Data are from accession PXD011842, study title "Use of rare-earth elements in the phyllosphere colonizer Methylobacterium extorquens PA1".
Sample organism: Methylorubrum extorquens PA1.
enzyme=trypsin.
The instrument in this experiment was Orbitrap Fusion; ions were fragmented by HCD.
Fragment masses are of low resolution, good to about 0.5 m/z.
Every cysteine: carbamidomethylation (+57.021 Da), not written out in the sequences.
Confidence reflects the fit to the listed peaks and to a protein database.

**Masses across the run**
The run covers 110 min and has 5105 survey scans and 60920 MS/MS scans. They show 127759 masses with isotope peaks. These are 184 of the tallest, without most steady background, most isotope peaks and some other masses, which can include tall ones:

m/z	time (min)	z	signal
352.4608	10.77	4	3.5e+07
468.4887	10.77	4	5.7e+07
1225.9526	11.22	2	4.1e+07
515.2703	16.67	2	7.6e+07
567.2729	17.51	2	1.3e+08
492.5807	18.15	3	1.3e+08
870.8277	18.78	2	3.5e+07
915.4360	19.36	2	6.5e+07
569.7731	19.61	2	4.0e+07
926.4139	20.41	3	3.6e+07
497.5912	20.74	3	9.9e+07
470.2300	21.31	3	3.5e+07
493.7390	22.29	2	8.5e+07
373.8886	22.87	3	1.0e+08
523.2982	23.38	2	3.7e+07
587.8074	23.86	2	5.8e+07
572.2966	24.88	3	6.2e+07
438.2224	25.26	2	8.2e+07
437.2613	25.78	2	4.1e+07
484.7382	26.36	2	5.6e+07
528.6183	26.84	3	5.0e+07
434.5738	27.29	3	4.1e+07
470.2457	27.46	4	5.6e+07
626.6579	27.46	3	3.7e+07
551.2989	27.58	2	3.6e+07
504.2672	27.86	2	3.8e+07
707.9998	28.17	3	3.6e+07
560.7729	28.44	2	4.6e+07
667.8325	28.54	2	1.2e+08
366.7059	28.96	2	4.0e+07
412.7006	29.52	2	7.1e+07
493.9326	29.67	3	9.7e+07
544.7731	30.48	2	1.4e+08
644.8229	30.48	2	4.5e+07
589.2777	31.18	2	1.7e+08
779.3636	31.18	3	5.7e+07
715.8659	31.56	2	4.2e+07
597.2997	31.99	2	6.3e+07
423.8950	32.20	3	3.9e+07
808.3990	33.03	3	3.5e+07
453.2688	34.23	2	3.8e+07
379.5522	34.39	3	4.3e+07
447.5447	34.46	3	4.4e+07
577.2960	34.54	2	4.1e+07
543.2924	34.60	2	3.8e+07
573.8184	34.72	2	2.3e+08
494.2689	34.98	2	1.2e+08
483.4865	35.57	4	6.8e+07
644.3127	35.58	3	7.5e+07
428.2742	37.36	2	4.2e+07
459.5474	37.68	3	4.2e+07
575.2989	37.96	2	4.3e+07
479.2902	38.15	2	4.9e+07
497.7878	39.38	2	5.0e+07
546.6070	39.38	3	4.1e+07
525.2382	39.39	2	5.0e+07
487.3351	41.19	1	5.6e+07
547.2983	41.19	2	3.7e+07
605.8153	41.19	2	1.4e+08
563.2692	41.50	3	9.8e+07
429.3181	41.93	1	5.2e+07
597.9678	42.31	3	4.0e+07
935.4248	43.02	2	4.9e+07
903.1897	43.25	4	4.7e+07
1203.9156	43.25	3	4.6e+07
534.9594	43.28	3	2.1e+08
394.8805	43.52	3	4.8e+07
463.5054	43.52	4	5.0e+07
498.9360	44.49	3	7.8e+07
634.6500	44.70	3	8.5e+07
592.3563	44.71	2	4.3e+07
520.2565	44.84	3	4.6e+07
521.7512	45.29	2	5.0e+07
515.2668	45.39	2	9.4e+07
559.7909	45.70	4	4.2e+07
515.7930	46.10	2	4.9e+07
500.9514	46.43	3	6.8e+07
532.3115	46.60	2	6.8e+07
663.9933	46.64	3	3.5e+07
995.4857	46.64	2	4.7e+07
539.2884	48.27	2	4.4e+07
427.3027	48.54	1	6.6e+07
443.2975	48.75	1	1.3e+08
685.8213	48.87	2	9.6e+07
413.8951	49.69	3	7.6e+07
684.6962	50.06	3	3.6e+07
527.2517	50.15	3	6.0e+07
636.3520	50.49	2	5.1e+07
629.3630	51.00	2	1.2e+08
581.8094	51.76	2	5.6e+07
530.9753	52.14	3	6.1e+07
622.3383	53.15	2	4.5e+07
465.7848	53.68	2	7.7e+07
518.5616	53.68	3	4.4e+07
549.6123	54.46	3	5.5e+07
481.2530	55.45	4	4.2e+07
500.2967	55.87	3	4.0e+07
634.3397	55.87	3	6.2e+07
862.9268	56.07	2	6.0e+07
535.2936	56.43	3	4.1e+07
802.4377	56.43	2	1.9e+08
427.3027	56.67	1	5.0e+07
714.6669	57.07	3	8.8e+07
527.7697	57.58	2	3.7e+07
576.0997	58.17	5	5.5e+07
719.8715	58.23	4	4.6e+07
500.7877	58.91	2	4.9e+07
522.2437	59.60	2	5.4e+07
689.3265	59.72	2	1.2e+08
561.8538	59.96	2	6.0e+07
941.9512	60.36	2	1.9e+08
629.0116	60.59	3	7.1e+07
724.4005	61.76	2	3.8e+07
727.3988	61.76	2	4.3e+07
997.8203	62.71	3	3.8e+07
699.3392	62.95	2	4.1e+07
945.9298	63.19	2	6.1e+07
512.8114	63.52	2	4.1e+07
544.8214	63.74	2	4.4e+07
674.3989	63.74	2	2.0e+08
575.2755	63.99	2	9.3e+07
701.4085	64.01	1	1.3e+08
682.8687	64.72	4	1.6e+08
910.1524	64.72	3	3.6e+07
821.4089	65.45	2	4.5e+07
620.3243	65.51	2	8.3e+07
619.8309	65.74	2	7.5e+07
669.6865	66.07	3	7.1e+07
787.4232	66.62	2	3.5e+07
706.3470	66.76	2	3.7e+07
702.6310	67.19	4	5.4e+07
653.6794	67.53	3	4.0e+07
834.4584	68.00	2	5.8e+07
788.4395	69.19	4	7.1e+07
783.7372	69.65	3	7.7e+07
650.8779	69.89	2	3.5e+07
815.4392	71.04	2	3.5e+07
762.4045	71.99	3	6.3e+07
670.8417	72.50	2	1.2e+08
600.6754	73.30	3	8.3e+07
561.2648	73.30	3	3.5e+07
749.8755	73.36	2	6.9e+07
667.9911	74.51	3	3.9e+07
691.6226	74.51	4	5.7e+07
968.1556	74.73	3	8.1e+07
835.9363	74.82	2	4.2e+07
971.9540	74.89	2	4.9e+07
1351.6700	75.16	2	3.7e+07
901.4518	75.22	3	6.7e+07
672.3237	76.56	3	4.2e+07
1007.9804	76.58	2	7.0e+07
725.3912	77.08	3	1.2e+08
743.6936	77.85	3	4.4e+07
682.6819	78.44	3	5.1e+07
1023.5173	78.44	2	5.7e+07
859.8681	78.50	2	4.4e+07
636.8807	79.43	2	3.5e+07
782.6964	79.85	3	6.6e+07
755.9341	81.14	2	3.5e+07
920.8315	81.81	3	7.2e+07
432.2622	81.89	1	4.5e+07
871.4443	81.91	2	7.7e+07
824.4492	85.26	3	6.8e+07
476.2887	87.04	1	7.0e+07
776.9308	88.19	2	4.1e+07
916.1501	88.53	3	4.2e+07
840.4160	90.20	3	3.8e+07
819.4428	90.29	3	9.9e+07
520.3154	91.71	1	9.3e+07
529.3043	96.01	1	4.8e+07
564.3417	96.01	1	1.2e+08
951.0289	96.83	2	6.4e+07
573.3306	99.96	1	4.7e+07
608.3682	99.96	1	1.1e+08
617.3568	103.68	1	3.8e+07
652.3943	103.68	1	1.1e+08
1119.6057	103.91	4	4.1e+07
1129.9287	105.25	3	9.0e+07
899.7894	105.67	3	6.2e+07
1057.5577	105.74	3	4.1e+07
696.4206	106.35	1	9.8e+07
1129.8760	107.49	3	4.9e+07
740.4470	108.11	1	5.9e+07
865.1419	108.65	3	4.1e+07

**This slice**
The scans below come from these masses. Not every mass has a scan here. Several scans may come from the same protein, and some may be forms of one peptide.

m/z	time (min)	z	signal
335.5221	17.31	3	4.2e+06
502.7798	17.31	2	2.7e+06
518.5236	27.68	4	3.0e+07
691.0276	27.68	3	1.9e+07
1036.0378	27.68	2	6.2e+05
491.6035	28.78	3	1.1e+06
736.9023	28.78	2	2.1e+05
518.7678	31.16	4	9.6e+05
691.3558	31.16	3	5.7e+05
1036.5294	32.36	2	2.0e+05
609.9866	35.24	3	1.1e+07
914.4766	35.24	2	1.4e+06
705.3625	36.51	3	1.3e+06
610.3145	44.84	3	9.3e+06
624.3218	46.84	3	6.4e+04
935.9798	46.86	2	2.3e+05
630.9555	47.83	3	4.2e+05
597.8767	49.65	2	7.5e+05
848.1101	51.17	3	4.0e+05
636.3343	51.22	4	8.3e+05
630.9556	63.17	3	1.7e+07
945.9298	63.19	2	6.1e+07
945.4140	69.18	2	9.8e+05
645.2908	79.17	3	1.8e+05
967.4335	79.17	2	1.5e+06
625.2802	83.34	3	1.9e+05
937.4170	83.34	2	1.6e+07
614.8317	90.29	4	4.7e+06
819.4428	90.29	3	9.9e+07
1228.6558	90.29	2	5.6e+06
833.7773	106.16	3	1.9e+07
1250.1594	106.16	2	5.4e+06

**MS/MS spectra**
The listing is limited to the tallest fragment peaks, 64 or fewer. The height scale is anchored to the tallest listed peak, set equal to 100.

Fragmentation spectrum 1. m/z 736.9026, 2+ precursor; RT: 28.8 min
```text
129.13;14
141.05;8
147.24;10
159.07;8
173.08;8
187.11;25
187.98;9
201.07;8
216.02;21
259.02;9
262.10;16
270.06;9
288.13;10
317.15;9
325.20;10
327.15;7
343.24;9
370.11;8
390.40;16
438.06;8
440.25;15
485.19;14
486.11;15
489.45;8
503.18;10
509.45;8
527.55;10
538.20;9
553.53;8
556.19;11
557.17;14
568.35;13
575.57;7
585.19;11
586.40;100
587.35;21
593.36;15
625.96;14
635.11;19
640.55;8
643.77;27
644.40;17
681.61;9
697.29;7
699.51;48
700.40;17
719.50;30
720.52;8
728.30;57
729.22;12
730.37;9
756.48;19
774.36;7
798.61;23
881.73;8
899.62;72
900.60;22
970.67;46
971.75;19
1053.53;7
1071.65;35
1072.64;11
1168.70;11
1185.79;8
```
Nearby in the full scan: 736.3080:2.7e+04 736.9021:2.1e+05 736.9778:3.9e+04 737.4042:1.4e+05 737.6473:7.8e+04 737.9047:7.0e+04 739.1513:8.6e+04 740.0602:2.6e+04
Peptide call: GETNTATVLPVKDK
Estimated confidence: 0.99
Competing matches: none
Fragment assignments:
147.24 → y1
262.10 → y2
390.40 → y3
489.45 → y4
586.40 → y5
699.51 → y6
798.61 → y7
899.62 → y8
970.67 → y9
1071.65 → y10
1185.79 → y11
593.36 → y11(2+)
187.11 → b2
288.13 → b3
503.18 → b5
774.36 → b8
129.13 → y1-H2O
1168.70 → y11-NH3
485.19 → b5-H2O
756.48 → b8-H2O
159.07 → a2
486.11 → y9(2+) or b5-NH3
728.30 → parent-H2O(2+)
587.35 → y5 iso1
700.40 → y6 iso1
900.60 → y8 iso1
971.75 → y9 iso1
1072.64 → y10 iso1

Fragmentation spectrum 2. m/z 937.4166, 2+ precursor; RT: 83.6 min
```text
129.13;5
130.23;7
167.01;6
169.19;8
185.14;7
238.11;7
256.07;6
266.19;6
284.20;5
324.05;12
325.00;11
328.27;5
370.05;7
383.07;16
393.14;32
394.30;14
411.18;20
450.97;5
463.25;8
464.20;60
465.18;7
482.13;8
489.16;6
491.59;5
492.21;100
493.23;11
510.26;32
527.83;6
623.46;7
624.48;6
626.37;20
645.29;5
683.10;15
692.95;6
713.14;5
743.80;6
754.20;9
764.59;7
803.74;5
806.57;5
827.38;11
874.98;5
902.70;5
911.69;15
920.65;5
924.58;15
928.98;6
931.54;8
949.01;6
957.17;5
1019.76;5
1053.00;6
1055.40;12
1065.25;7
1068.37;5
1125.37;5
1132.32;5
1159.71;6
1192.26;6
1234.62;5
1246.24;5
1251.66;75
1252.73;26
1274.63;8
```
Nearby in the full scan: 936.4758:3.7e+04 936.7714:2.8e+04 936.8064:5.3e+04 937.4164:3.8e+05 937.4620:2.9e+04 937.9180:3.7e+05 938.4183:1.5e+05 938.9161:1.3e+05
Peptide call: [-17.0265]-QDPSVIPVMCCDTVNR
Estimated confidence: 0.99
Competing matches: none
Fragment assignments:
489.16 → y4
924.58 → y7
1055.40 → y8
1251.66 → y10
626.37 → y10(2+)
683.10 → y11(2+)
324.05 → b3
411.18 → b4
510.26 → b5
623.46 → b6
1234.62 → y10-NH3
393.14 → b4-H2O
492.21 → b5-H2O
383.07 → a4
482.13 → a5
1252.73 → y10 iso1

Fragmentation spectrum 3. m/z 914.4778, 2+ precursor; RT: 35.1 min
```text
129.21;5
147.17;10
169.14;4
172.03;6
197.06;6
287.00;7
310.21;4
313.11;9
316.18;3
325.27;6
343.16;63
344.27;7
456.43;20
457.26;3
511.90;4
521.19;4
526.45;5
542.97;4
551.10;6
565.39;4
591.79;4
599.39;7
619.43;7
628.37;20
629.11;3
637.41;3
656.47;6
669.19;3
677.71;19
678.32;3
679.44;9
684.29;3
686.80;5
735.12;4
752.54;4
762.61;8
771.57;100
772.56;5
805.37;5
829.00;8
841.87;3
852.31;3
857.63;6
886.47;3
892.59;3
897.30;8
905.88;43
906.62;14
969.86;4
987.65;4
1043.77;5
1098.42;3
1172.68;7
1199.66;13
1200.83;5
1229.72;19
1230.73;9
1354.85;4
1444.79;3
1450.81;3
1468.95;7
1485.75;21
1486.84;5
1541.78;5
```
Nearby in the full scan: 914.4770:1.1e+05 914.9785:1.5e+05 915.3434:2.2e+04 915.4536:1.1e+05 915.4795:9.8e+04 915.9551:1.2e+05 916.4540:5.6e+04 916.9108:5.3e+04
Peptide call: NGDPSKGETNTATVLPVK
Estimated confidence: 0.99
Competing matches: none
Fragment assignments:
147.17 → y1
343.16 → y3
456.43 → y4
1043.77 → y10
1229.72 → y12
679.44 → y13(2+)
1444.79 → y14
1541.78 → y15
771.57 → y15(2+)
829.00 → y16(2+)
857.63 → y17(2+)
172.03 → b2
287.00 → b3
599.39 → b6
886.47 → b9
1485.75 → b15
129.21 → y1-H2O
325.27 → y3-H2O
762.61 → y15-H2O(2+)
1354.85 → b14-H2O
628.37 → a7
905.88 → parent-H2O(2+)
457.26 → y4 iso1
1230.73 → y12 iso1
1486.84 → b15 iso1

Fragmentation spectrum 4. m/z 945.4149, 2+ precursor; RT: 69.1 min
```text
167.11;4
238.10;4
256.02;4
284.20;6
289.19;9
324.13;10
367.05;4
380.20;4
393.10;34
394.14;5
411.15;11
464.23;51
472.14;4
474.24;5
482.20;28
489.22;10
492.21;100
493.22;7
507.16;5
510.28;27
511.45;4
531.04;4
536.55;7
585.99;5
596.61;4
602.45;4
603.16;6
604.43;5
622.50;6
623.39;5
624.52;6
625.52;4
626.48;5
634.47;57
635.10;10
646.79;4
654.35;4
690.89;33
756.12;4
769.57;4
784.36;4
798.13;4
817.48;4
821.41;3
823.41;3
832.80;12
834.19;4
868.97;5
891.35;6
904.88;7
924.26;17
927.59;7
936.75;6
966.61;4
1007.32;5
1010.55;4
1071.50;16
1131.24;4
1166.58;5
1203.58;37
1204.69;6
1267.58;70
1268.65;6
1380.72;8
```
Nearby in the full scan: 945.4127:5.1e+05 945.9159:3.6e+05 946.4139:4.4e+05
Compared with scan 2, the neutral mass is about 16.00 Da heavier. The peaks in common include that scan's b3, b4, b5, y4 and y7. Moved by the same mass, divided by the ion's charge: scan 2's y8 to 1071.50, y10 to 1267.58, y10(2+) to 634.47, y11(2+) to 690.89.
Peptide call: [-17.0265]-QDPSVIPVM[+15.9949]CCDTVNR
Estimated confidence: 0.99
Competing matches: none
Fragment assignments:
289.19 → y2
489.22 → y4
604.43 → y5
924.26 → y7
1071.50 → y8
1267.58 → y10
634.47 → y10(2+)
1380.72 → y11
690.89 → y11(2+)
832.80 → y14(2+)
324.13 → b3
411.15 → b4
510.28 → b5
966.61 → b9
393.10 → b4-H2O
492.21 → b5-H2O
482.20 → a5
511.45 → b5 iso1

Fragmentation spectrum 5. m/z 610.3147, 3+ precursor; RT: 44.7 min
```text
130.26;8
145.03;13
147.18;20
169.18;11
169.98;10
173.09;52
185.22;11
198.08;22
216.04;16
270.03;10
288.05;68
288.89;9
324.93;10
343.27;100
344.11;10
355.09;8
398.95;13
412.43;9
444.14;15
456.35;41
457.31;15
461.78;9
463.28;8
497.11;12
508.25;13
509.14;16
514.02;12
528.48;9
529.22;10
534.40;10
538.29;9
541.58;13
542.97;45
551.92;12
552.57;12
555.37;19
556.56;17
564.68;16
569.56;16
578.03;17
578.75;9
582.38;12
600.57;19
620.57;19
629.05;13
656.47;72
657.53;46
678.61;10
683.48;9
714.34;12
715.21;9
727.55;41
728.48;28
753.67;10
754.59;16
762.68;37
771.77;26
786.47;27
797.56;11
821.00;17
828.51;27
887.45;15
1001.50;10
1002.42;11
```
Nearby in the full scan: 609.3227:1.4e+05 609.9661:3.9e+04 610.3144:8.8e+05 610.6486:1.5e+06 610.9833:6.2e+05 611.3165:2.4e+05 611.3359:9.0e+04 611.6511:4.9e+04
Against scan 3, the neutral mass is about 0.98 Da heavier. Recurring here: scan 3's y1, y3, y4 and y15(2+).
Peptide call: N[+0.9840]GDPSKGETNTATVLPVK
Estimated confidence: 0.98
Competing matches: none
Fragment assignments:
147.18 → y1
343.27 → y3
456.35 → y4
555.37 → y5
656.47 → y6
727.55 → y7
828.51 → y8
771.77 → y15(2+)
173.09 → b2
288.05 → b3
786.47 → b8
887.45 → b9
1001.50 → b10
551.92 → b11(2+)
762.68 → y15-H2O(2+)
542.97 → b11-H2O(2+)
444.14 → b9(2+) or a5
457.31 → y4 iso1

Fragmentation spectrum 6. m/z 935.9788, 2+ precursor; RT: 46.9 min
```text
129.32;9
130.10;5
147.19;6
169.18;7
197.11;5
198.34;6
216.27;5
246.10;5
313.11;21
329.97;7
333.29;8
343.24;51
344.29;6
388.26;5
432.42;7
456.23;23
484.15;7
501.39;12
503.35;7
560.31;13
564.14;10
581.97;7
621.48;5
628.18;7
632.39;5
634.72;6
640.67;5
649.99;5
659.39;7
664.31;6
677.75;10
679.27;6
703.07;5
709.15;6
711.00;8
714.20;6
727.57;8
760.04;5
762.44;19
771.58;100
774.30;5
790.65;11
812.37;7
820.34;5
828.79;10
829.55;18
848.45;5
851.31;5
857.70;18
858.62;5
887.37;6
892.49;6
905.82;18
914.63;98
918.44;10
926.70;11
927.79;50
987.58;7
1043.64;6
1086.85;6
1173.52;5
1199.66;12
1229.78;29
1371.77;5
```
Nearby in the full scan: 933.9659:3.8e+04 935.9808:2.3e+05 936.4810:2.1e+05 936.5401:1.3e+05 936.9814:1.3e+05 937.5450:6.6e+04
Against scan 3, the neutral mass is about 43.00 Da heavier. Recurring here: that scan's y1, y3, y4, y12, y15(2+) and y17(2+).
Peptide call: [+43.0058]-NGDPSKGETNTATVLPVK
Estimated confidence: 0.85
Competing matches: none
Fragment assignments:
147.19 → y1
246.10 → y2
343.24 → y3
456.23 → y4
727.57 → y7
828.79 → y8
1229.78 → y12
771.58 → y15(2+)
857.70 → y17(2+)
129.32 → y1-H2O
762.44 → y15-H2O(2+)
197.11 → b2-H2O
198.34 → b2-NH3
313.11 → b3-NH3

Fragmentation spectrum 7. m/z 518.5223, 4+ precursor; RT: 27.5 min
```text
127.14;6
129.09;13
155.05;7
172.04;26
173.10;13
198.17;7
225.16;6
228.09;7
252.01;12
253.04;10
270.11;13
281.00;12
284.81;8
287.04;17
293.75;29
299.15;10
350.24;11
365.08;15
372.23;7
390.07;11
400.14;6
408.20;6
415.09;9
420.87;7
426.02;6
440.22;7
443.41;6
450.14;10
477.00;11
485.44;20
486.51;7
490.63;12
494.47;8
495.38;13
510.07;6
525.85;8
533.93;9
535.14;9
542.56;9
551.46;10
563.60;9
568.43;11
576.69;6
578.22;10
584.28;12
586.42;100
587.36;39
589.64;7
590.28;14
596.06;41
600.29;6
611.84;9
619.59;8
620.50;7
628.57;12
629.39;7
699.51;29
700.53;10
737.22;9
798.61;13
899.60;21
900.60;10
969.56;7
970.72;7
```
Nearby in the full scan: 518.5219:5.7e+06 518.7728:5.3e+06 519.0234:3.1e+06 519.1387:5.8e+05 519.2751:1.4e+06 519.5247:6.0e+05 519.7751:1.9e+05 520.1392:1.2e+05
Against scan 3, this peptide measures about 243.12 Da heavier. The peaks in common include scan 3's b2 and b3. Shifted by that mass: that scan's y3 to 586.42 (y5 here), y4 to 699.51 (y6 here).
Peptide call: NGDPSKGETNTATVLPVKDK
Estimated confidence: 0.99
Competing matches: none
Fragment assignments:
586.42 → y5
293.75 → y5(2+)
699.51 → y6
350.24 → y6(2+)
798.61 → y7
899.60 → y8
970.72 → y9
737.22 → y14(2+)
563.60 → y16(3+)
596.06 → y17(3+)
172.04 → b2
287.04 → b3
551.46 → b11(2+)
129.09 → y1-H2O
372.23 → y3-H2O
568.43 → y5-H2O
155.05 → b2-NH3
270.11 → b3-NH3
587.36 → y5 iso1
700.53 → y6 iso1
900.60 → y8 iso1

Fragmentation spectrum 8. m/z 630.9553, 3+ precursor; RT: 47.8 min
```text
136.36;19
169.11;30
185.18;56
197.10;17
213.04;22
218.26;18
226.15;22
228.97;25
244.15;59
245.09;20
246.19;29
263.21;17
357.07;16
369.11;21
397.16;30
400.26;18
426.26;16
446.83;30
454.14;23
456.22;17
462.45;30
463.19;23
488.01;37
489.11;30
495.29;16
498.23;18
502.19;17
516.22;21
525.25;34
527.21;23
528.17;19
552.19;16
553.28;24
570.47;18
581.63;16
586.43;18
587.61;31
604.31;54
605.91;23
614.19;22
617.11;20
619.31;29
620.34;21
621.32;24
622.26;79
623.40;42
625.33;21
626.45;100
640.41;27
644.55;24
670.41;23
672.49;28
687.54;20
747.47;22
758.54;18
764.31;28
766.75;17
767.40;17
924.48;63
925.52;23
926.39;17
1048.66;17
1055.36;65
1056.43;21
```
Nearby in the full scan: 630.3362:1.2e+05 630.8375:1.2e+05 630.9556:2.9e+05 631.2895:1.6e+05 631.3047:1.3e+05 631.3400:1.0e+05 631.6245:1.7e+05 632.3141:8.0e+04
Compared with scan 2, this peptide measures about 17.03 Da heavier. Shared peaks include that scan's y7, y8 and y10(2+). Shifted by that mass: that scan's b5 to 527.21, b6 to 640.41.
Peptide call: QDPSVIPVMCCDTVNR
Estimated confidence: 0.99
Competing matches: none
Fragment assignments:
604.31 → y5
764.31 → y6
924.48 → y7
1055.36 → y8
626.45 → y10(2+)
244.15 → b2
527.21 → b5
640.41 → b6
644.55 → b11(2+)
226.15 → b2-H2O
622.26 → b6-H2O
625.33 → parent-H2O(3+)
623.40 → b6-H2O iso1
925.52 → y7 iso1
1056.43 → y8 iso1

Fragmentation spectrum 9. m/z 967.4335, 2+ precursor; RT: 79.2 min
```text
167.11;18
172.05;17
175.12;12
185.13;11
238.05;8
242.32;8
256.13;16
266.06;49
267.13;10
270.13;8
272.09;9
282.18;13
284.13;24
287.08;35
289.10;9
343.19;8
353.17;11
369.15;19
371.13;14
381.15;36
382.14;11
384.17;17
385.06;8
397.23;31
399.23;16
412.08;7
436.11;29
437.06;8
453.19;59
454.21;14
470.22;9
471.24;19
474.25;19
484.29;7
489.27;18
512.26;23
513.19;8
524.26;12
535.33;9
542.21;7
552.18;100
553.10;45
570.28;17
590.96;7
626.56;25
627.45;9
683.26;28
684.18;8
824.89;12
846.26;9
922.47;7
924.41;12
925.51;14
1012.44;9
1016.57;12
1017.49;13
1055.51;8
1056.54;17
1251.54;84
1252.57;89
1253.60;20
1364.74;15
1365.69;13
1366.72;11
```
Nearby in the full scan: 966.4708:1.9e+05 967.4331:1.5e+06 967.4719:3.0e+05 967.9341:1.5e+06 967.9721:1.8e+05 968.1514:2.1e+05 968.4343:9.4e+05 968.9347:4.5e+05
Against scan 8, this peptide measures about 43.01 Da heavier. Recurring here: that scan's y7, y8 and y10(2+). Moved by the same mass: that scan's b2 to 287.08, b5 to 570.28, b6 to 683.26.
Peptide call: [+43.0058]-QDPSVIPVMCCDTVNR
Estimated confidence: 0.90
Competing matches: none
Fragment assignments:
175.12 → y1
289.10 → y2
489.27 → y4
924.41 → y7
1055.51 → y8
1251.54 → y10
626.56 → y10(2+)
1364.74 → y11
824.89 → y14(2+)
172.05 → b1
287.08 → b2
384.17 → b3
570.28 → b5
683.26 → b6
272.09 → y2-NH3
371.13 → y3-NH3
270.13 → b2-NH3
453.19 → b4-H2O
552.18 → b5-H2O
542.21 → a5
471.24 → b4 or y4-H2O
553.10 → b5-H2O iso1
684.18 → b6 iso1
1365.69 → y11 iso1

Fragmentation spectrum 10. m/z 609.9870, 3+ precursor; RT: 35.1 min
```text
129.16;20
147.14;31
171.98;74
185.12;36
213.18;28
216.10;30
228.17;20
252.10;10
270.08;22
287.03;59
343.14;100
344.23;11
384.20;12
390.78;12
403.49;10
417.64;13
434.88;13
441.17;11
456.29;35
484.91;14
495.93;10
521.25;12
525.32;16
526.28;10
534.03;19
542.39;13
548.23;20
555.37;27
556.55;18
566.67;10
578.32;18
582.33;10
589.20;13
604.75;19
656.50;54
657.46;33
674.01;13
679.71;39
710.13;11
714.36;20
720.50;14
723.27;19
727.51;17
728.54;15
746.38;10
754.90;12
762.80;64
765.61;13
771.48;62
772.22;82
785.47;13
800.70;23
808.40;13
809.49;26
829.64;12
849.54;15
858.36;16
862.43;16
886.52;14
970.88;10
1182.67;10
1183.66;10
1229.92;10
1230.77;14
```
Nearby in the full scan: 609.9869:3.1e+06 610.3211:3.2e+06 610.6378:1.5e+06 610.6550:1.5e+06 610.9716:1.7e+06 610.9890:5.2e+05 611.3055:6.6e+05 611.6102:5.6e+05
The same neutral mass as scan 3, at another charge and at about the same time. The peaks in common include that scan's b2, b3, b9, y1, y3, y4, y13(2+) and y15(2+).
Peptide call: NGDPSKGETNTATVLPVK
Estimated confidence: 0.99
Competing matches: none
Fragment assignments:
147.14 → y1
343.14 → y3
456.29 → y4
555.37 → y5
656.50 → y6
727.51 → y7
679.71 → y13(2+)
723.27 → y14(2+)
771.48 → y15(2+)
171.98 → b2
287.03 → b3
384.20 → b4
785.47 → b8
886.52 → b9
129.16 → y1-H2O
228.17 → y2-H2O
270.08 → b3-NH3
582.33 → b6-NH3
434.88 → b9-H2O(2+)
542.39 → b11-H2O(2+)

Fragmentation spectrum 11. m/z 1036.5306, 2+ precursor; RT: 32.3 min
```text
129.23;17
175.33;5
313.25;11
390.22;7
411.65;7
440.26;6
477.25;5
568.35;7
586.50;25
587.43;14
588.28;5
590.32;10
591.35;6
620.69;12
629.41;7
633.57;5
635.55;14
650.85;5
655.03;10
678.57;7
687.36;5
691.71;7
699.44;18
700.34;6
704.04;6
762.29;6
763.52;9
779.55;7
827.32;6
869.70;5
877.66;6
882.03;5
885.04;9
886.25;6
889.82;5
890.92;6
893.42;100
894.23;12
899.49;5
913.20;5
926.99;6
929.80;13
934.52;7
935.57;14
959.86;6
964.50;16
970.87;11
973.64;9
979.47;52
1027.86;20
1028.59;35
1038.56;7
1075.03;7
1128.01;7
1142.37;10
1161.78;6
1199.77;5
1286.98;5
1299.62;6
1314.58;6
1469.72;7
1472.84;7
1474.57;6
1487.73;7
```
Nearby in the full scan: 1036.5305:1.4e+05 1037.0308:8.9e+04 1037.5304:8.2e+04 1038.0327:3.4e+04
Compared with scan 7, this peptide measures about 0.99 Da heavier. The peaks in common include scan 7's y5, y6, y8 and y9.
Peptide call: N[+0.9840]GDPSKGETNTATVLPVKDK
Estimated confidence: 0.65
Competing matches: none
Fragment assignments:
390.22 → y3
586.50 → y5
699.44 → y6
899.49 → y8
970.87 → y9
1286.98 → y12
1472.84 → y14
893.42 → y17(2+)
979.47 → y19(2+)
129.23 → y1-H2O
568.35 → y5-H2O
1469.72 → b15-NH3
629.41 → a7
1027.86 → parent-H2O(2+)
700.34 → y6 iso1

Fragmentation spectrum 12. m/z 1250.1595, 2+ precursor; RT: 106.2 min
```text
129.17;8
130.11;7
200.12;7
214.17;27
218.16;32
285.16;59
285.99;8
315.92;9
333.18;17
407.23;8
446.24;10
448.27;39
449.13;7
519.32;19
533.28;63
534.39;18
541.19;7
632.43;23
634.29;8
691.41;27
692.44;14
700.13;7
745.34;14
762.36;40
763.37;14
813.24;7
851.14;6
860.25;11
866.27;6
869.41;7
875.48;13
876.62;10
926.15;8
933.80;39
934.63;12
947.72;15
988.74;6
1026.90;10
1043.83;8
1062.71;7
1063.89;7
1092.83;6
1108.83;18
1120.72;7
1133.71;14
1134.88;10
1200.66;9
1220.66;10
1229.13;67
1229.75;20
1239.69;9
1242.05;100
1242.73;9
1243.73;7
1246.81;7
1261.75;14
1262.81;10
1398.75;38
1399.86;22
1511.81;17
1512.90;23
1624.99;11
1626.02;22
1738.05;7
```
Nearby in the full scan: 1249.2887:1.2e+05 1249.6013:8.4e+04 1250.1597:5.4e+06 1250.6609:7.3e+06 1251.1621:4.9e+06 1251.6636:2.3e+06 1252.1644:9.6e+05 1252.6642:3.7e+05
Peptide call: [+43.0058]-GLAYADGAILLHQADTTLVSLDAK
Estimated confidence: 0.90
Competing matches: none
Fragment assignments:
218.16 → y2
333.18 → y3
446.24 → y4
533.28 → y5
632.43 → y6
947.72 → y9
1062.71 → y10
1133.71 → y11
1261.75 → y12
1398.75 → y13
700.13 → y13(2+)
1511.81 → y14
1624.99 → y15
813.24 → y15(2+)
1738.05 → y16
933.80 → y18(2+)
1026.90 → y20(2+)
214.17 → b2
285.16 → b3
448.27 → b4
519.32 → b5
634.29 → b6
691.41 → b7
762.36 → b8
875.48 → b9
988.74 → b10
129.17 → y1-H2O
200.12 → y2-H2O
1220.66 → b12-H2O
745.34 → y7 or b8-NH3
1242.05 → parent-NH3(2+)
449.13 → b4 iso1
534.39 → y5 iso1
692.44 → b7 iso1
763.37 → b8 iso1
1134.88 → y11 iso1
1262.81 → y12 iso1
1399.86 → y13 iso1

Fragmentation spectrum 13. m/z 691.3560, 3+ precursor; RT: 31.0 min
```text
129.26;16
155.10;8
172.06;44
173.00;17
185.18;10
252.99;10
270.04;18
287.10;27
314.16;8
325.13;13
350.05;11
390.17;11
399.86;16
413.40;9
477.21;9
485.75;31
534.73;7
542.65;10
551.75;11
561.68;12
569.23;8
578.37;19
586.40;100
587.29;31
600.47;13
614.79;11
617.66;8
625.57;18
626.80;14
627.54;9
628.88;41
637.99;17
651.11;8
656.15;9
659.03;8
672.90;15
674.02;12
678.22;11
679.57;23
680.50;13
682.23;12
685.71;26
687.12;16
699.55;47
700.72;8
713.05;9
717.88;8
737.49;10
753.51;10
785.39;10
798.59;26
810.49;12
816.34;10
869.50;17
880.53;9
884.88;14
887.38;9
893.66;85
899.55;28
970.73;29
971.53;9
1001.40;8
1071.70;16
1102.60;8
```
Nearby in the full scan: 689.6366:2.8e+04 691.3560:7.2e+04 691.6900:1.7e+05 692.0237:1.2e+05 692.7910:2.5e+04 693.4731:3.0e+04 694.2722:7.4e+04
Relative to scan 7, this peptide measures about 0.99 Da heavier. Recurring here: scan 7's b3, b11(2+), y5, y6, y7, y8, y9 and y14(2+).
Peptide call: NGDPSKGETN[+0.9840]TATVLPVKDK
Estimated confidence: 0.85
Competing matches: none
Fragment assignments:
390.17 → y3
586.40 → y5
699.55 → y6
798.59 → y7
399.86 → y7(2+)
899.55 → y8
970.73 → y9
485.75 → y9(2+)
1071.70 → y10
737.49 → y14(2+)
534.73 → y15(3+)
893.66 → y17(2+)
172.06 → b2
287.10 → b3
785.39 → b8
1001.40 → b10
1102.60 → b11
551.75 → b11(2+)
637.99 → b13(2+)
155.10 → b2-NH3
578.37 → b12-H2O(2+)
628.88 → b13-H2O(2+)
685.71 → parent-H2O(3+)
700.72 → y6 iso1
971.53 → y9 iso1

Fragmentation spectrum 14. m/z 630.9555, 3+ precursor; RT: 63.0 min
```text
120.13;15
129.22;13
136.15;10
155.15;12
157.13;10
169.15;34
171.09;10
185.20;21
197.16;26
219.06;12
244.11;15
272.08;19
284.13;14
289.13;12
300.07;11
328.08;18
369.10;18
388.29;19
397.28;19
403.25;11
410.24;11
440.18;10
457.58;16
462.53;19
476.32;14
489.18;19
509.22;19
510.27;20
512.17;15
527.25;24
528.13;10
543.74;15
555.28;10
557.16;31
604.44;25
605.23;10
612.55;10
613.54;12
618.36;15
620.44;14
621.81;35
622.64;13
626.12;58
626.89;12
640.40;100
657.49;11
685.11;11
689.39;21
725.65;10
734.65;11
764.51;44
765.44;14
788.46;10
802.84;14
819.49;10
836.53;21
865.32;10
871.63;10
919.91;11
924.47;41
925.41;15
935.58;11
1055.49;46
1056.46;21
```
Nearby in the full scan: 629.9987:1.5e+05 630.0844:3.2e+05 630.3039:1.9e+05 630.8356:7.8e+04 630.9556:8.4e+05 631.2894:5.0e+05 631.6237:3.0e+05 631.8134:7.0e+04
The same precursor as scan 8, but 15 min later. Shared peaks include scan 8's b2, b5, b6, y5, y6, y7, y8 and y10(2+).
Peptide call: QDPSVIPVMCCDTVNR
Estimated confidence: 0.99
Competing matches: none
Fragment assignments:
289.13 → y2
388.29 → y3
604.44 → y5
764.51 → y6
924.47 → y7
1055.49 → y8
626.12 → y10(2+)
244.11 → b2
527.25 → b5
640.40 → b6
836.53 → b8
410.24 → b4-H2O
510.27 → b5-NH3
555.28 → b10-H2O(2+)
528.13 → b5 iso1
765.44 → y6 iso1
925.41 → y7 iso1
1056.46 → y8 iso1

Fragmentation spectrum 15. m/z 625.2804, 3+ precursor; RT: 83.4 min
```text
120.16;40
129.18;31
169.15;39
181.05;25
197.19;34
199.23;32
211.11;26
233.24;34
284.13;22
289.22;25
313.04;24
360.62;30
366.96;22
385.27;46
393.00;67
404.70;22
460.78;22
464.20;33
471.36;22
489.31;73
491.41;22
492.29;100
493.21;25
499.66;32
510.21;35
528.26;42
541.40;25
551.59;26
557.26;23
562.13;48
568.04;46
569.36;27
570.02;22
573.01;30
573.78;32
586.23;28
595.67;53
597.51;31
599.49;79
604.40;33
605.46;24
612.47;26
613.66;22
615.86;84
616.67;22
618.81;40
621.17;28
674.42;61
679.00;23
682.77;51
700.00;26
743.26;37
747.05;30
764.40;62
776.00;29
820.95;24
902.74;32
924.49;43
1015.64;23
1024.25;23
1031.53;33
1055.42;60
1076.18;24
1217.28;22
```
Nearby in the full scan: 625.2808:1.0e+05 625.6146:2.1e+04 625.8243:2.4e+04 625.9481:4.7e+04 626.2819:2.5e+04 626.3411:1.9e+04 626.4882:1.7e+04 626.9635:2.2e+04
The same neutral mass as scan 2, at another charge and at about the same time. The peaks in common include that scan's b5, y4, y7, y8 and y11(2+).
Peptide call: [-17.0265]-QDPSVIPVMCCDTVNR
Estimated confidence: 0.99
Competing matches: none
Fragment assignments:
289.22 → y2
489.31 → y4
604.40 → y5
764.40 → y6
924.49 → y7
1055.42 → y8
528.26 → y8(2+)
682.77 → y11(2+)
776.00 → y13(2+)
510.21 → b5
471.36 → y4-H2O
492.29 → b5-H2O
199.23 → a2

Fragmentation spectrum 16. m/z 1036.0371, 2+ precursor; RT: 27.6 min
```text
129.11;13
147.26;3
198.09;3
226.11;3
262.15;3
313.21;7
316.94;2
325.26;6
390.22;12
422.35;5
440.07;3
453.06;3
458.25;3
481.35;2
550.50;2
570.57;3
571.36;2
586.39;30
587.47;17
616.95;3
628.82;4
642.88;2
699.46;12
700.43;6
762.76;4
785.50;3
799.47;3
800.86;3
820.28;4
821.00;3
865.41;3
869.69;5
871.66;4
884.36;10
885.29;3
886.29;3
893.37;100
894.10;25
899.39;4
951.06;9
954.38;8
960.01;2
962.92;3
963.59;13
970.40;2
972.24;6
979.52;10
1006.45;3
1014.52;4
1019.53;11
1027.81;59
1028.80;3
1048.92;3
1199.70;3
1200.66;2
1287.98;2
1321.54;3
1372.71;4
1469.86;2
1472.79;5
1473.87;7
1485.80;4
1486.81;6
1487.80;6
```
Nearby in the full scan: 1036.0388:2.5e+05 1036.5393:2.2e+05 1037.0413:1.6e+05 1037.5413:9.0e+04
Relative to scan 13, the neutral mass is about 0.99 Da lighter. The peaks in common include scan 13's b8, y3, y5, y6 and y17(2+).
Peptide call: NGDPSKGETNTATVLPVKDK
Estimated confidence: 0.99
Competing matches: none
Fragment assignments:
147.26 → y1
262.15 → y2
390.22 → y3
586.39 → y5
699.46 → y6
1472.79 → y14
893.37 → y17(2+)
785.50 → b8
886.29 → b9
1372.71 → b14
1485.80 → b15
129.11 → y1-H2O
700.43 → y6 iso1

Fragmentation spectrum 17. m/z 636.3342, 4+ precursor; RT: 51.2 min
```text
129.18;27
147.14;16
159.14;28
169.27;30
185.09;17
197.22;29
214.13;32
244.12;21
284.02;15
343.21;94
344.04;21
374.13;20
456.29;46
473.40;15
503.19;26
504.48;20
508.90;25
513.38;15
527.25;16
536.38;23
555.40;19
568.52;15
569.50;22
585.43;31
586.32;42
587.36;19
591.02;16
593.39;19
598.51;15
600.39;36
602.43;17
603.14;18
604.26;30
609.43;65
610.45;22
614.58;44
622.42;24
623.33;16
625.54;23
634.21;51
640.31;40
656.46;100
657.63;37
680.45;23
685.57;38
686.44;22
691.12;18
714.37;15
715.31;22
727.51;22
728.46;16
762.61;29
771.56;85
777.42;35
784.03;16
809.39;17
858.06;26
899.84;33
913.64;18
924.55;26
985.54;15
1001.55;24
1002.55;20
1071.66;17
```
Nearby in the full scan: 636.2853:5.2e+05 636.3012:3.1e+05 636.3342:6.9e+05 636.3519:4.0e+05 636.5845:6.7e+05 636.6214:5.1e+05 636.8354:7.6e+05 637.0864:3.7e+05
Relative to scan 5, this peptide measures about 713.39 Da heavier. Recurring here: that scan's y1, y3, y4, y5, y6, y7 and y15(2+). Shifted by that mass: that scan's b3 to 1001.55 (b9 here).
Peptide call: VNWSVKN[+0.9840]GDPSKGETNTATVLPVK
Estimated confidence: 0.80
Competing matches: none
Fragment assignments:
147.14 → y1
343.21 → y3
456.29 → y4
555.40 → y5
656.46 → y6
727.51 → y7
771.56 → y15(2+)
777.42 → y22(3+)
214.13 → b2
586.32 → b5
714.37 → b6
1001.55 → b9
593.39 → b11(2+)
924.55 → y9-H2O
762.61 → y15-H2O(2+)
985.54 → b19-H2O(2+)
159.14 → imm W
587.36 → b5 iso1
657.63 → y6 iso1

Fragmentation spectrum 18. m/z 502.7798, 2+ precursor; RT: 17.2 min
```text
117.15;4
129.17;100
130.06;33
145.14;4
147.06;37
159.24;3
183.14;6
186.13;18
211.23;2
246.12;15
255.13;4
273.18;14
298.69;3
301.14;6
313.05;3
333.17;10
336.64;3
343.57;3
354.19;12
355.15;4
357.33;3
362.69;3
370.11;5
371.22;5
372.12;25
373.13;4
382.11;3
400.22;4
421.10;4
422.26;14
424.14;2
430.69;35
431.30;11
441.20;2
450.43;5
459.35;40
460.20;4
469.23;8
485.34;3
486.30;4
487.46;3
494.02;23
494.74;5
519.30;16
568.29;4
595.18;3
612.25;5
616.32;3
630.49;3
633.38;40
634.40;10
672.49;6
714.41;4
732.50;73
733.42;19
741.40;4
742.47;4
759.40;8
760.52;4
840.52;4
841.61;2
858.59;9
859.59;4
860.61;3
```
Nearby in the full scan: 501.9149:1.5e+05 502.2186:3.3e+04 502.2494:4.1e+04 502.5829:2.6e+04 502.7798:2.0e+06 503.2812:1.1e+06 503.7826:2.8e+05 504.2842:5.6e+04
Peptide call: SGKVNWSVK
Estimated confidence: 0.99
Competing matches: none
Fragment assignments:
147.06 → y1
246.12 → y2
333.17 → y3
519.30 → y4
633.38 → y5
732.50 → y6
430.69 → y7(2+)
459.35 → y8(2+)
145.14 → b2
273.18 → b3
372.12 → b4
486.30 → b5
672.49 → b6
759.40 → b7
858.59 → b8
129.17 → y1-H2O
616.32 → y5-NH3
714.41 → y6-H2O
255.13 → b3-H2O
354.19 → b4-H2O
469.23 → b5-NH3
741.40 → b7-H2O
742.47 → b7-NH3
840.52 → b8-H2O
117.15 → a2
494.02 → parent-H2O(2+)
159.24 → imm W
373.13 → b4 iso1
634.40 → y5 iso1
733.42 → y6 iso1
760.52 → b7 iso1
841.61 → b8-H2O iso1
859.59 → b8 iso1

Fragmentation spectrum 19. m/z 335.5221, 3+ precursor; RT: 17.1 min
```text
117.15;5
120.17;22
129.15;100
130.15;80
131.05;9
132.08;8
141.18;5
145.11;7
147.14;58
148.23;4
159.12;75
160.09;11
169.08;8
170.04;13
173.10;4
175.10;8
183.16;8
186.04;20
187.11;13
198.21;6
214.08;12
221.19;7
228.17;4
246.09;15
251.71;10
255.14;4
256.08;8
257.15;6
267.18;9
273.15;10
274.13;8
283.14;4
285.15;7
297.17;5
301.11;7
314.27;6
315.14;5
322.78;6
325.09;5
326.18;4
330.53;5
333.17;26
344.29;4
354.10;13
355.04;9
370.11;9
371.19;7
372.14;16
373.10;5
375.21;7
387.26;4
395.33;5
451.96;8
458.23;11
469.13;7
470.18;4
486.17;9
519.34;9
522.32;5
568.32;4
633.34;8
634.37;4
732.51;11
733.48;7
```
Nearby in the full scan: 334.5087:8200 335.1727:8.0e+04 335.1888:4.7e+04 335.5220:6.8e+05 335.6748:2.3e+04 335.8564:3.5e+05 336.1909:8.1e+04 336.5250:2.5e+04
The same neutral mass as scan 18, at another charge and at about the same time. Recurring here: scan 18's b4, b5, y1, y2, y3, y4, y5 and y6.
Peptide call: SGKVNWSVK
Estimated confidence: 0.99
Competing matches: none
Fragment assignments:
147.14 → y1
246.09 → y2
333.17 → y3
519.34 → y4
633.34 → y5
732.51 → y6
145.11 → b2
273.15 → b3
372.14 → b4
486.17 → b5
129.15 → y1-H2O
228.17 → y2-H2O
255.14 → b3-H2O
256.08 → b3-NH3
159.12 → imm W
373.10 → b4 iso1
634.37 → y5 iso1
733.48 → y6 iso1

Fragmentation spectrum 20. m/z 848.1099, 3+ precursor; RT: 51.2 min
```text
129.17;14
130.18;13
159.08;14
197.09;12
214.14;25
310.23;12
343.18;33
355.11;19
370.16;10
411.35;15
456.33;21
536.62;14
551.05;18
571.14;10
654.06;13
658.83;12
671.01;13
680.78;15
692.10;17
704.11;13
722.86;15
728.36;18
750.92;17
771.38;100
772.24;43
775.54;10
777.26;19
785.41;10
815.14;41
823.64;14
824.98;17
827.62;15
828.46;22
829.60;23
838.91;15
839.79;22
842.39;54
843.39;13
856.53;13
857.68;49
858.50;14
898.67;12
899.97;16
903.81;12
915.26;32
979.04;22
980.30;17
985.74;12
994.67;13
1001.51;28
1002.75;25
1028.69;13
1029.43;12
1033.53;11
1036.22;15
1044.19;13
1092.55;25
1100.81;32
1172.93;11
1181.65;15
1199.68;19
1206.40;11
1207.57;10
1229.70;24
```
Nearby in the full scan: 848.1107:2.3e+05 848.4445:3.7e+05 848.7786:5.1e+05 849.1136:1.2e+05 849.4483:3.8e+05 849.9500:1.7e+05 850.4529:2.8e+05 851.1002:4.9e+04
Against scan 5, this peptide measures about 713.39 Da heavier. Shared peaks include that scan's y3, y4, y8 and y15(2+). Shifted by that mass: scan 5's b3 to 1001.51 (b9 here).
Peptide call: VNWSVKN[+0.9840]GDPSKGETNTATVLPVK
Estimated confidence: 0.95
Competing matches: none
Fragment assignments:
343.18 → y3
456.33 → y4
828.46 → y8
1229.70 → y12
722.86 → y14(2+)
771.38 → y15(2+)
857.68 → y17(2+)
915.26 → y18(2+)
979.04 → y19(2+)
1028.69 → y20(2+)
815.14 → y23(3+)
214.14 → b2
1001.51 → b9
994.67 → b19(2+)
1044.19 → b20(2+)
1100.81 → b21(2+)
129.17 → y1-H2O
197.09 → b2-NH3
842.39 → parent-H2O(3+)
159.08 → imm W

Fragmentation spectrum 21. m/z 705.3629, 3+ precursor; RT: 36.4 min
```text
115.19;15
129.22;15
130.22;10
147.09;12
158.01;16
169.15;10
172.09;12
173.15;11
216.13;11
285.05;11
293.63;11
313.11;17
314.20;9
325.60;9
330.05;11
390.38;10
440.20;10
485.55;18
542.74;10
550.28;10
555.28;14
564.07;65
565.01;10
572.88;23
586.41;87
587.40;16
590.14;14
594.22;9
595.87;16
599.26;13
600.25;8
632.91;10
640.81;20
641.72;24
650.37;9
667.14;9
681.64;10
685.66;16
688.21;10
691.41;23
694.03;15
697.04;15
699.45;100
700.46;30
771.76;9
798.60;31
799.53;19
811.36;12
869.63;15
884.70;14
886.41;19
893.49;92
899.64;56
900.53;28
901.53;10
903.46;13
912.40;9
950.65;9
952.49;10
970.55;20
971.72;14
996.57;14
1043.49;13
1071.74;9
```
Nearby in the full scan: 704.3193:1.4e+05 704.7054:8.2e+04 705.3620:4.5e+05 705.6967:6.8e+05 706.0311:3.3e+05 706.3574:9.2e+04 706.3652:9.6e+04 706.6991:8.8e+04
Against scan 7, this peptide measures about 43.01 Da heavier. The peaks in common include scan 7's y5, y6, y7, y8 and y9. Shifted by that mass, divided by the ion's charge: scan 7's b3 to 330.05, b11(2+) to 572.88.
Peptide call: [+43.0058]-NGDPSKGETNTATVLPVKDK
Estimated confidence: 0.65
Competing matches: none
Fragment assignments:
147.09 → y1
586.41 → y5
699.45 → y6
798.60 → y7
899.64 → y8
970.55 → y9
1071.74 → y10
950.65 → y18(2+)
158.01 → b1
330.05 → b3
1043.49 → b10
572.88 → b11(2+)
313.11 → b3-NH3
811.36 → b8-NH3
912.40 → b9-NH3
599.26 → b12-H2O(2+)
587.40 → y5 iso1
700.46 → y6 iso1
799.53 → y7 iso1
900.53 → y8 iso1
971.72 → y9 iso1

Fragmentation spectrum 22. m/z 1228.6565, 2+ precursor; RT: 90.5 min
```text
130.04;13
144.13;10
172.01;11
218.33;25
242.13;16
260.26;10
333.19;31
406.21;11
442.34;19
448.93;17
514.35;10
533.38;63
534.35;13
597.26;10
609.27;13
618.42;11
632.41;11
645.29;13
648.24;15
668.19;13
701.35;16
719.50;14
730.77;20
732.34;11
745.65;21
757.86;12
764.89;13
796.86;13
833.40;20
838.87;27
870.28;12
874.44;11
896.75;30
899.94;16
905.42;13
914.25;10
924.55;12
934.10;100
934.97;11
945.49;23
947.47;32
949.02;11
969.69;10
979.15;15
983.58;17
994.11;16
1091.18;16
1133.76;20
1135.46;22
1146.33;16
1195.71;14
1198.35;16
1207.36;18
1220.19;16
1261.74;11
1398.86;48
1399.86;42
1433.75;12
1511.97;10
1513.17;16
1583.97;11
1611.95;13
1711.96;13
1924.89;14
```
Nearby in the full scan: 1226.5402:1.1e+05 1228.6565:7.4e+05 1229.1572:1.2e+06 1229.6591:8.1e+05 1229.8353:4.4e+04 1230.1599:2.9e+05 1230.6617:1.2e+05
Compared with scan 12, the neutral mass is about 43.01 Da lighter. The peaks in common include scan 12's y3, y5, y6, y9, y11, y12, y13 and y14. Shifted by that mass: that scan's b3 to 242.13, b7 to 648.24, b8 to 719.50, b10 to 945.49.
Peptide call: GLAYADGAILLHQADTTLVSLDAK
Estimated confidence: 0.99
Competing matches: none
Fragment assignments:
218.33 → y2
333.19 → y3
533.38 → y5
632.41 → y6
745.65 → y7
947.47 → y9
1133.76 → y11
1261.74 → y12
1398.86 → y13
1511.97 → y14
905.42 → y17(2+)
242.13 → b3
648.24 → b7
719.50 → b8
945.49 → b10
1195.71 → b12
1711.96 → b17
701.35 → b8-H2O
534.35 → y5 iso1
1399.86 → y13 iso1

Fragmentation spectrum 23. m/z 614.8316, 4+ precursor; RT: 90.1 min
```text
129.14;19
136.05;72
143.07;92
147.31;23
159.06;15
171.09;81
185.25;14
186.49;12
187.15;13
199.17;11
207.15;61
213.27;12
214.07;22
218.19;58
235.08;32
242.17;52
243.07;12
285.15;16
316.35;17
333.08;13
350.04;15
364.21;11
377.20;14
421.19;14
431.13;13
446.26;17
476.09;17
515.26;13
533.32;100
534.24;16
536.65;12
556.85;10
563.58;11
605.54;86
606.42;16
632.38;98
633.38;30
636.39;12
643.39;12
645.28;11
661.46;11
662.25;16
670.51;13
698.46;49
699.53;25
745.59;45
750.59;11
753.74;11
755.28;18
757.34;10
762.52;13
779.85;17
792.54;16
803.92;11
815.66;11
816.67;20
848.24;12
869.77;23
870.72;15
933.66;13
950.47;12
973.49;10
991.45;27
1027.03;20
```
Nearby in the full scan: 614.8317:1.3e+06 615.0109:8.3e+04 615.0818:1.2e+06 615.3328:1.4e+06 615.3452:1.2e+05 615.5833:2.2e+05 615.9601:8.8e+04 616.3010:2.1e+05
The same neutral mass as scan 22, in a different charge state and at about the same time. Recurring here: that scan's b3, y2, y3, y5, y6 and y7.
Peptide call: GLAYADGAILLHQADTTLVSLDAK
Estimated confidence: 0.99
Competing matches: none
Fragment assignments:
218.19 → y2
333.08 → y3
446.26 → y4
533.32 → y5
632.38 → y6
745.59 → y7
869.77 → y16(2+)
933.66 → y18(2+)
1027.03 → y20(2+)
171.09 → b2
242.17 → b3
129.14 → y1-H2O
515.26 → y5-H2O
143.07 → a2
377.20 → a4
136.05 → imm Y
534.24 → y5 iso1
633.38 → y6 iso1

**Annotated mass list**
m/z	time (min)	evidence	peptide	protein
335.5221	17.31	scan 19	SGKVNWSVK	Putative PQQ-linked dehydrogenase (A0A2N9ATZ4)
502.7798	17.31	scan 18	SGKVNWSVK	Putative PQQ-linked dehydrogenase (A0A2N9ATZ4)
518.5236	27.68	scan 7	NGDPSKGETNTATVLPVKDK	Putative PQQ-linked dehydrogenase (A0A2N9ATZ4)
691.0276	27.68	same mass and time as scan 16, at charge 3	NGDPSKGETNTATVLPVKDK	Putative PQQ-linked dehydrogenase (A0A2N9ATZ4)
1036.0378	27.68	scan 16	NGDPSKGETNTATVLPVKDK	Putative PQQ-linked dehydrogenase (A0A2N9ATZ4)
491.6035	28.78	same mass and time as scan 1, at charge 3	GETNTATVLPVKDK	Putative PQQ-linked dehydrogenase (A0A2N9ATZ4)
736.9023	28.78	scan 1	GETNTATVLPVKDK	Putative PQQ-linked dehydrogenase (A0A2N9ATZ4)
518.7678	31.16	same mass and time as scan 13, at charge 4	NGDPSKGETN[+0.9840]TATVLPVKDK	Putative PQQ-linked dehydrogenase (A0A2N9ATZ4)
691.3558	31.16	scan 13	NGDPSKGETN[+0.9840]TATVLPVKDK	Putative PQQ-linked dehydrogenase (A0A2N9ATZ4)
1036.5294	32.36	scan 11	N[+0.9840]GDPSKGETNTATVLPVKDK (uncertain)	Putative PQQ-linked dehydrogenase (A0A2N9ATZ4), if the peptide is right
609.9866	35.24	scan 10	NGDPSKGETNTATVLPVK	Putative PQQ-linked dehydrogenase (A0A2N9ATZ4)
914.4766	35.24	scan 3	NGDPSKGETNTATVLPVK	Putative PQQ-linked dehydrogenase (A0A2N9ATZ4)
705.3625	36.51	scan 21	[+43.0058]-NGDPSKGETNTATVLPVKDK (uncertain)	Putative PQQ-linked dehydrogenase (A0A2N9ATZ4), if the peptide is right
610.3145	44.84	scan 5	N[+0.9840]GDPSKGETNTATVLPVK	Putative PQQ-linked dehydrogenase (A0A2N9ATZ4)
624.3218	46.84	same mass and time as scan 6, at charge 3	[+43.0058]-NGDPSKGETNTATVLPVK	Putative PQQ-linked dehydrogenase (A0A2N9ATZ4)
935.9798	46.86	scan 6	[+43.0058]-NGDPSKGETNTATVLPVK	Putative PQQ-linked dehydrogenase (A0A2N9ATZ4)
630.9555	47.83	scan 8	QDPSVIPVMCCDTVNR	Putative PQQ-linked dehydrogenase (A0A2N9ATZ4)
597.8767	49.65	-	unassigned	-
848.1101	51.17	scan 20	VNWSVKN[+0.9840]GDPSKGETNTATVLPVK	Putative PQQ-linked dehydrogenase (A0A2N9ATZ4)
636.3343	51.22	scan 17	VNWSVKN[+0.9840]GDPSKGETNTATVLPVK (uncertain)	Putative PQQ-linked dehydrogenase (A0A2N9ATZ4), if the peptide is right
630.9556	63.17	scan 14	QDPSVIPVMCCDTVNR	Putative PQQ-linked dehydrogenase (A0A2N9ATZ4)
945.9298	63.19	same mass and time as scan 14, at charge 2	QDPSVIPVMCCDTVNR	Putative PQQ-linked dehydrogenase (A0A2N9ATZ4)
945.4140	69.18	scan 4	[-17.0265]-QDPSVIPVM[+15.9949]CCDTVNR	Putative PQQ-linked dehydrogenase (A0A2N9ATZ4)
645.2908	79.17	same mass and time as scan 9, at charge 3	[+43.0058]-QDPSVIPVMCCDTVNR	Putative PQQ-linked dehydrogenase (A0A2N9ATZ4)
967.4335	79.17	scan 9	[+43.0058]-QDPSVIPVMCCDTVNR	Putative PQQ-linked dehydrogenase (A0A2N9ATZ4)
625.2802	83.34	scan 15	[-17.0265]-QDPSVIPVMCCDTVNR	Putative PQQ-linked dehydrogenase (A0A2N9ATZ4)
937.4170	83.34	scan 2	[-17.0265]-QDPSVIPVMCCDTVNR	Putative PQQ-linked dehydrogenase (A0A2N9ATZ4)
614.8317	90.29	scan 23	GLAYADGAILLHQADTTLVSLDAK	Putative PQQ-linked dehydrogenase (A0A2N9ATZ4)
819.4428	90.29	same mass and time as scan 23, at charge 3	GLAYADGAILLHQADTTLVSLDAK	Putative PQQ-linked dehydrogenase (A0A2N9ATZ4)
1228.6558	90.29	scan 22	GLAYADGAILLHQADTTLVSLDAK	Putative PQQ-linked dehydrogenase (A0A2N9ATZ4)
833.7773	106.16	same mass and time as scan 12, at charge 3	[+43.0058]-GLAYADGAILLHQADTTLVSLDAK	Putative PQQ-linked dehydrogenase (A0A2N9ATZ4)
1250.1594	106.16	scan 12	[+43.0058]-GLAYADGAILLHQADTTLVSLDAK	Putative PQQ-linked dehydrogenase (A0A2N9ATZ4)

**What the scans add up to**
- Scans 1, 2, 3, 4, 5, 6, 7, 8, 9, 10, 12, 13, 14, 15, 16, 18, 19, 20, 22 and 23: 7 peptides of Putative PQQ-linked dehydrogenase (TK0001_4166, A0A2N9ATZ4, Methylorubrum extorquens). These scans cover residues 120-188 of its 606 residues. Scans 11, 17 and 21 may belong here too.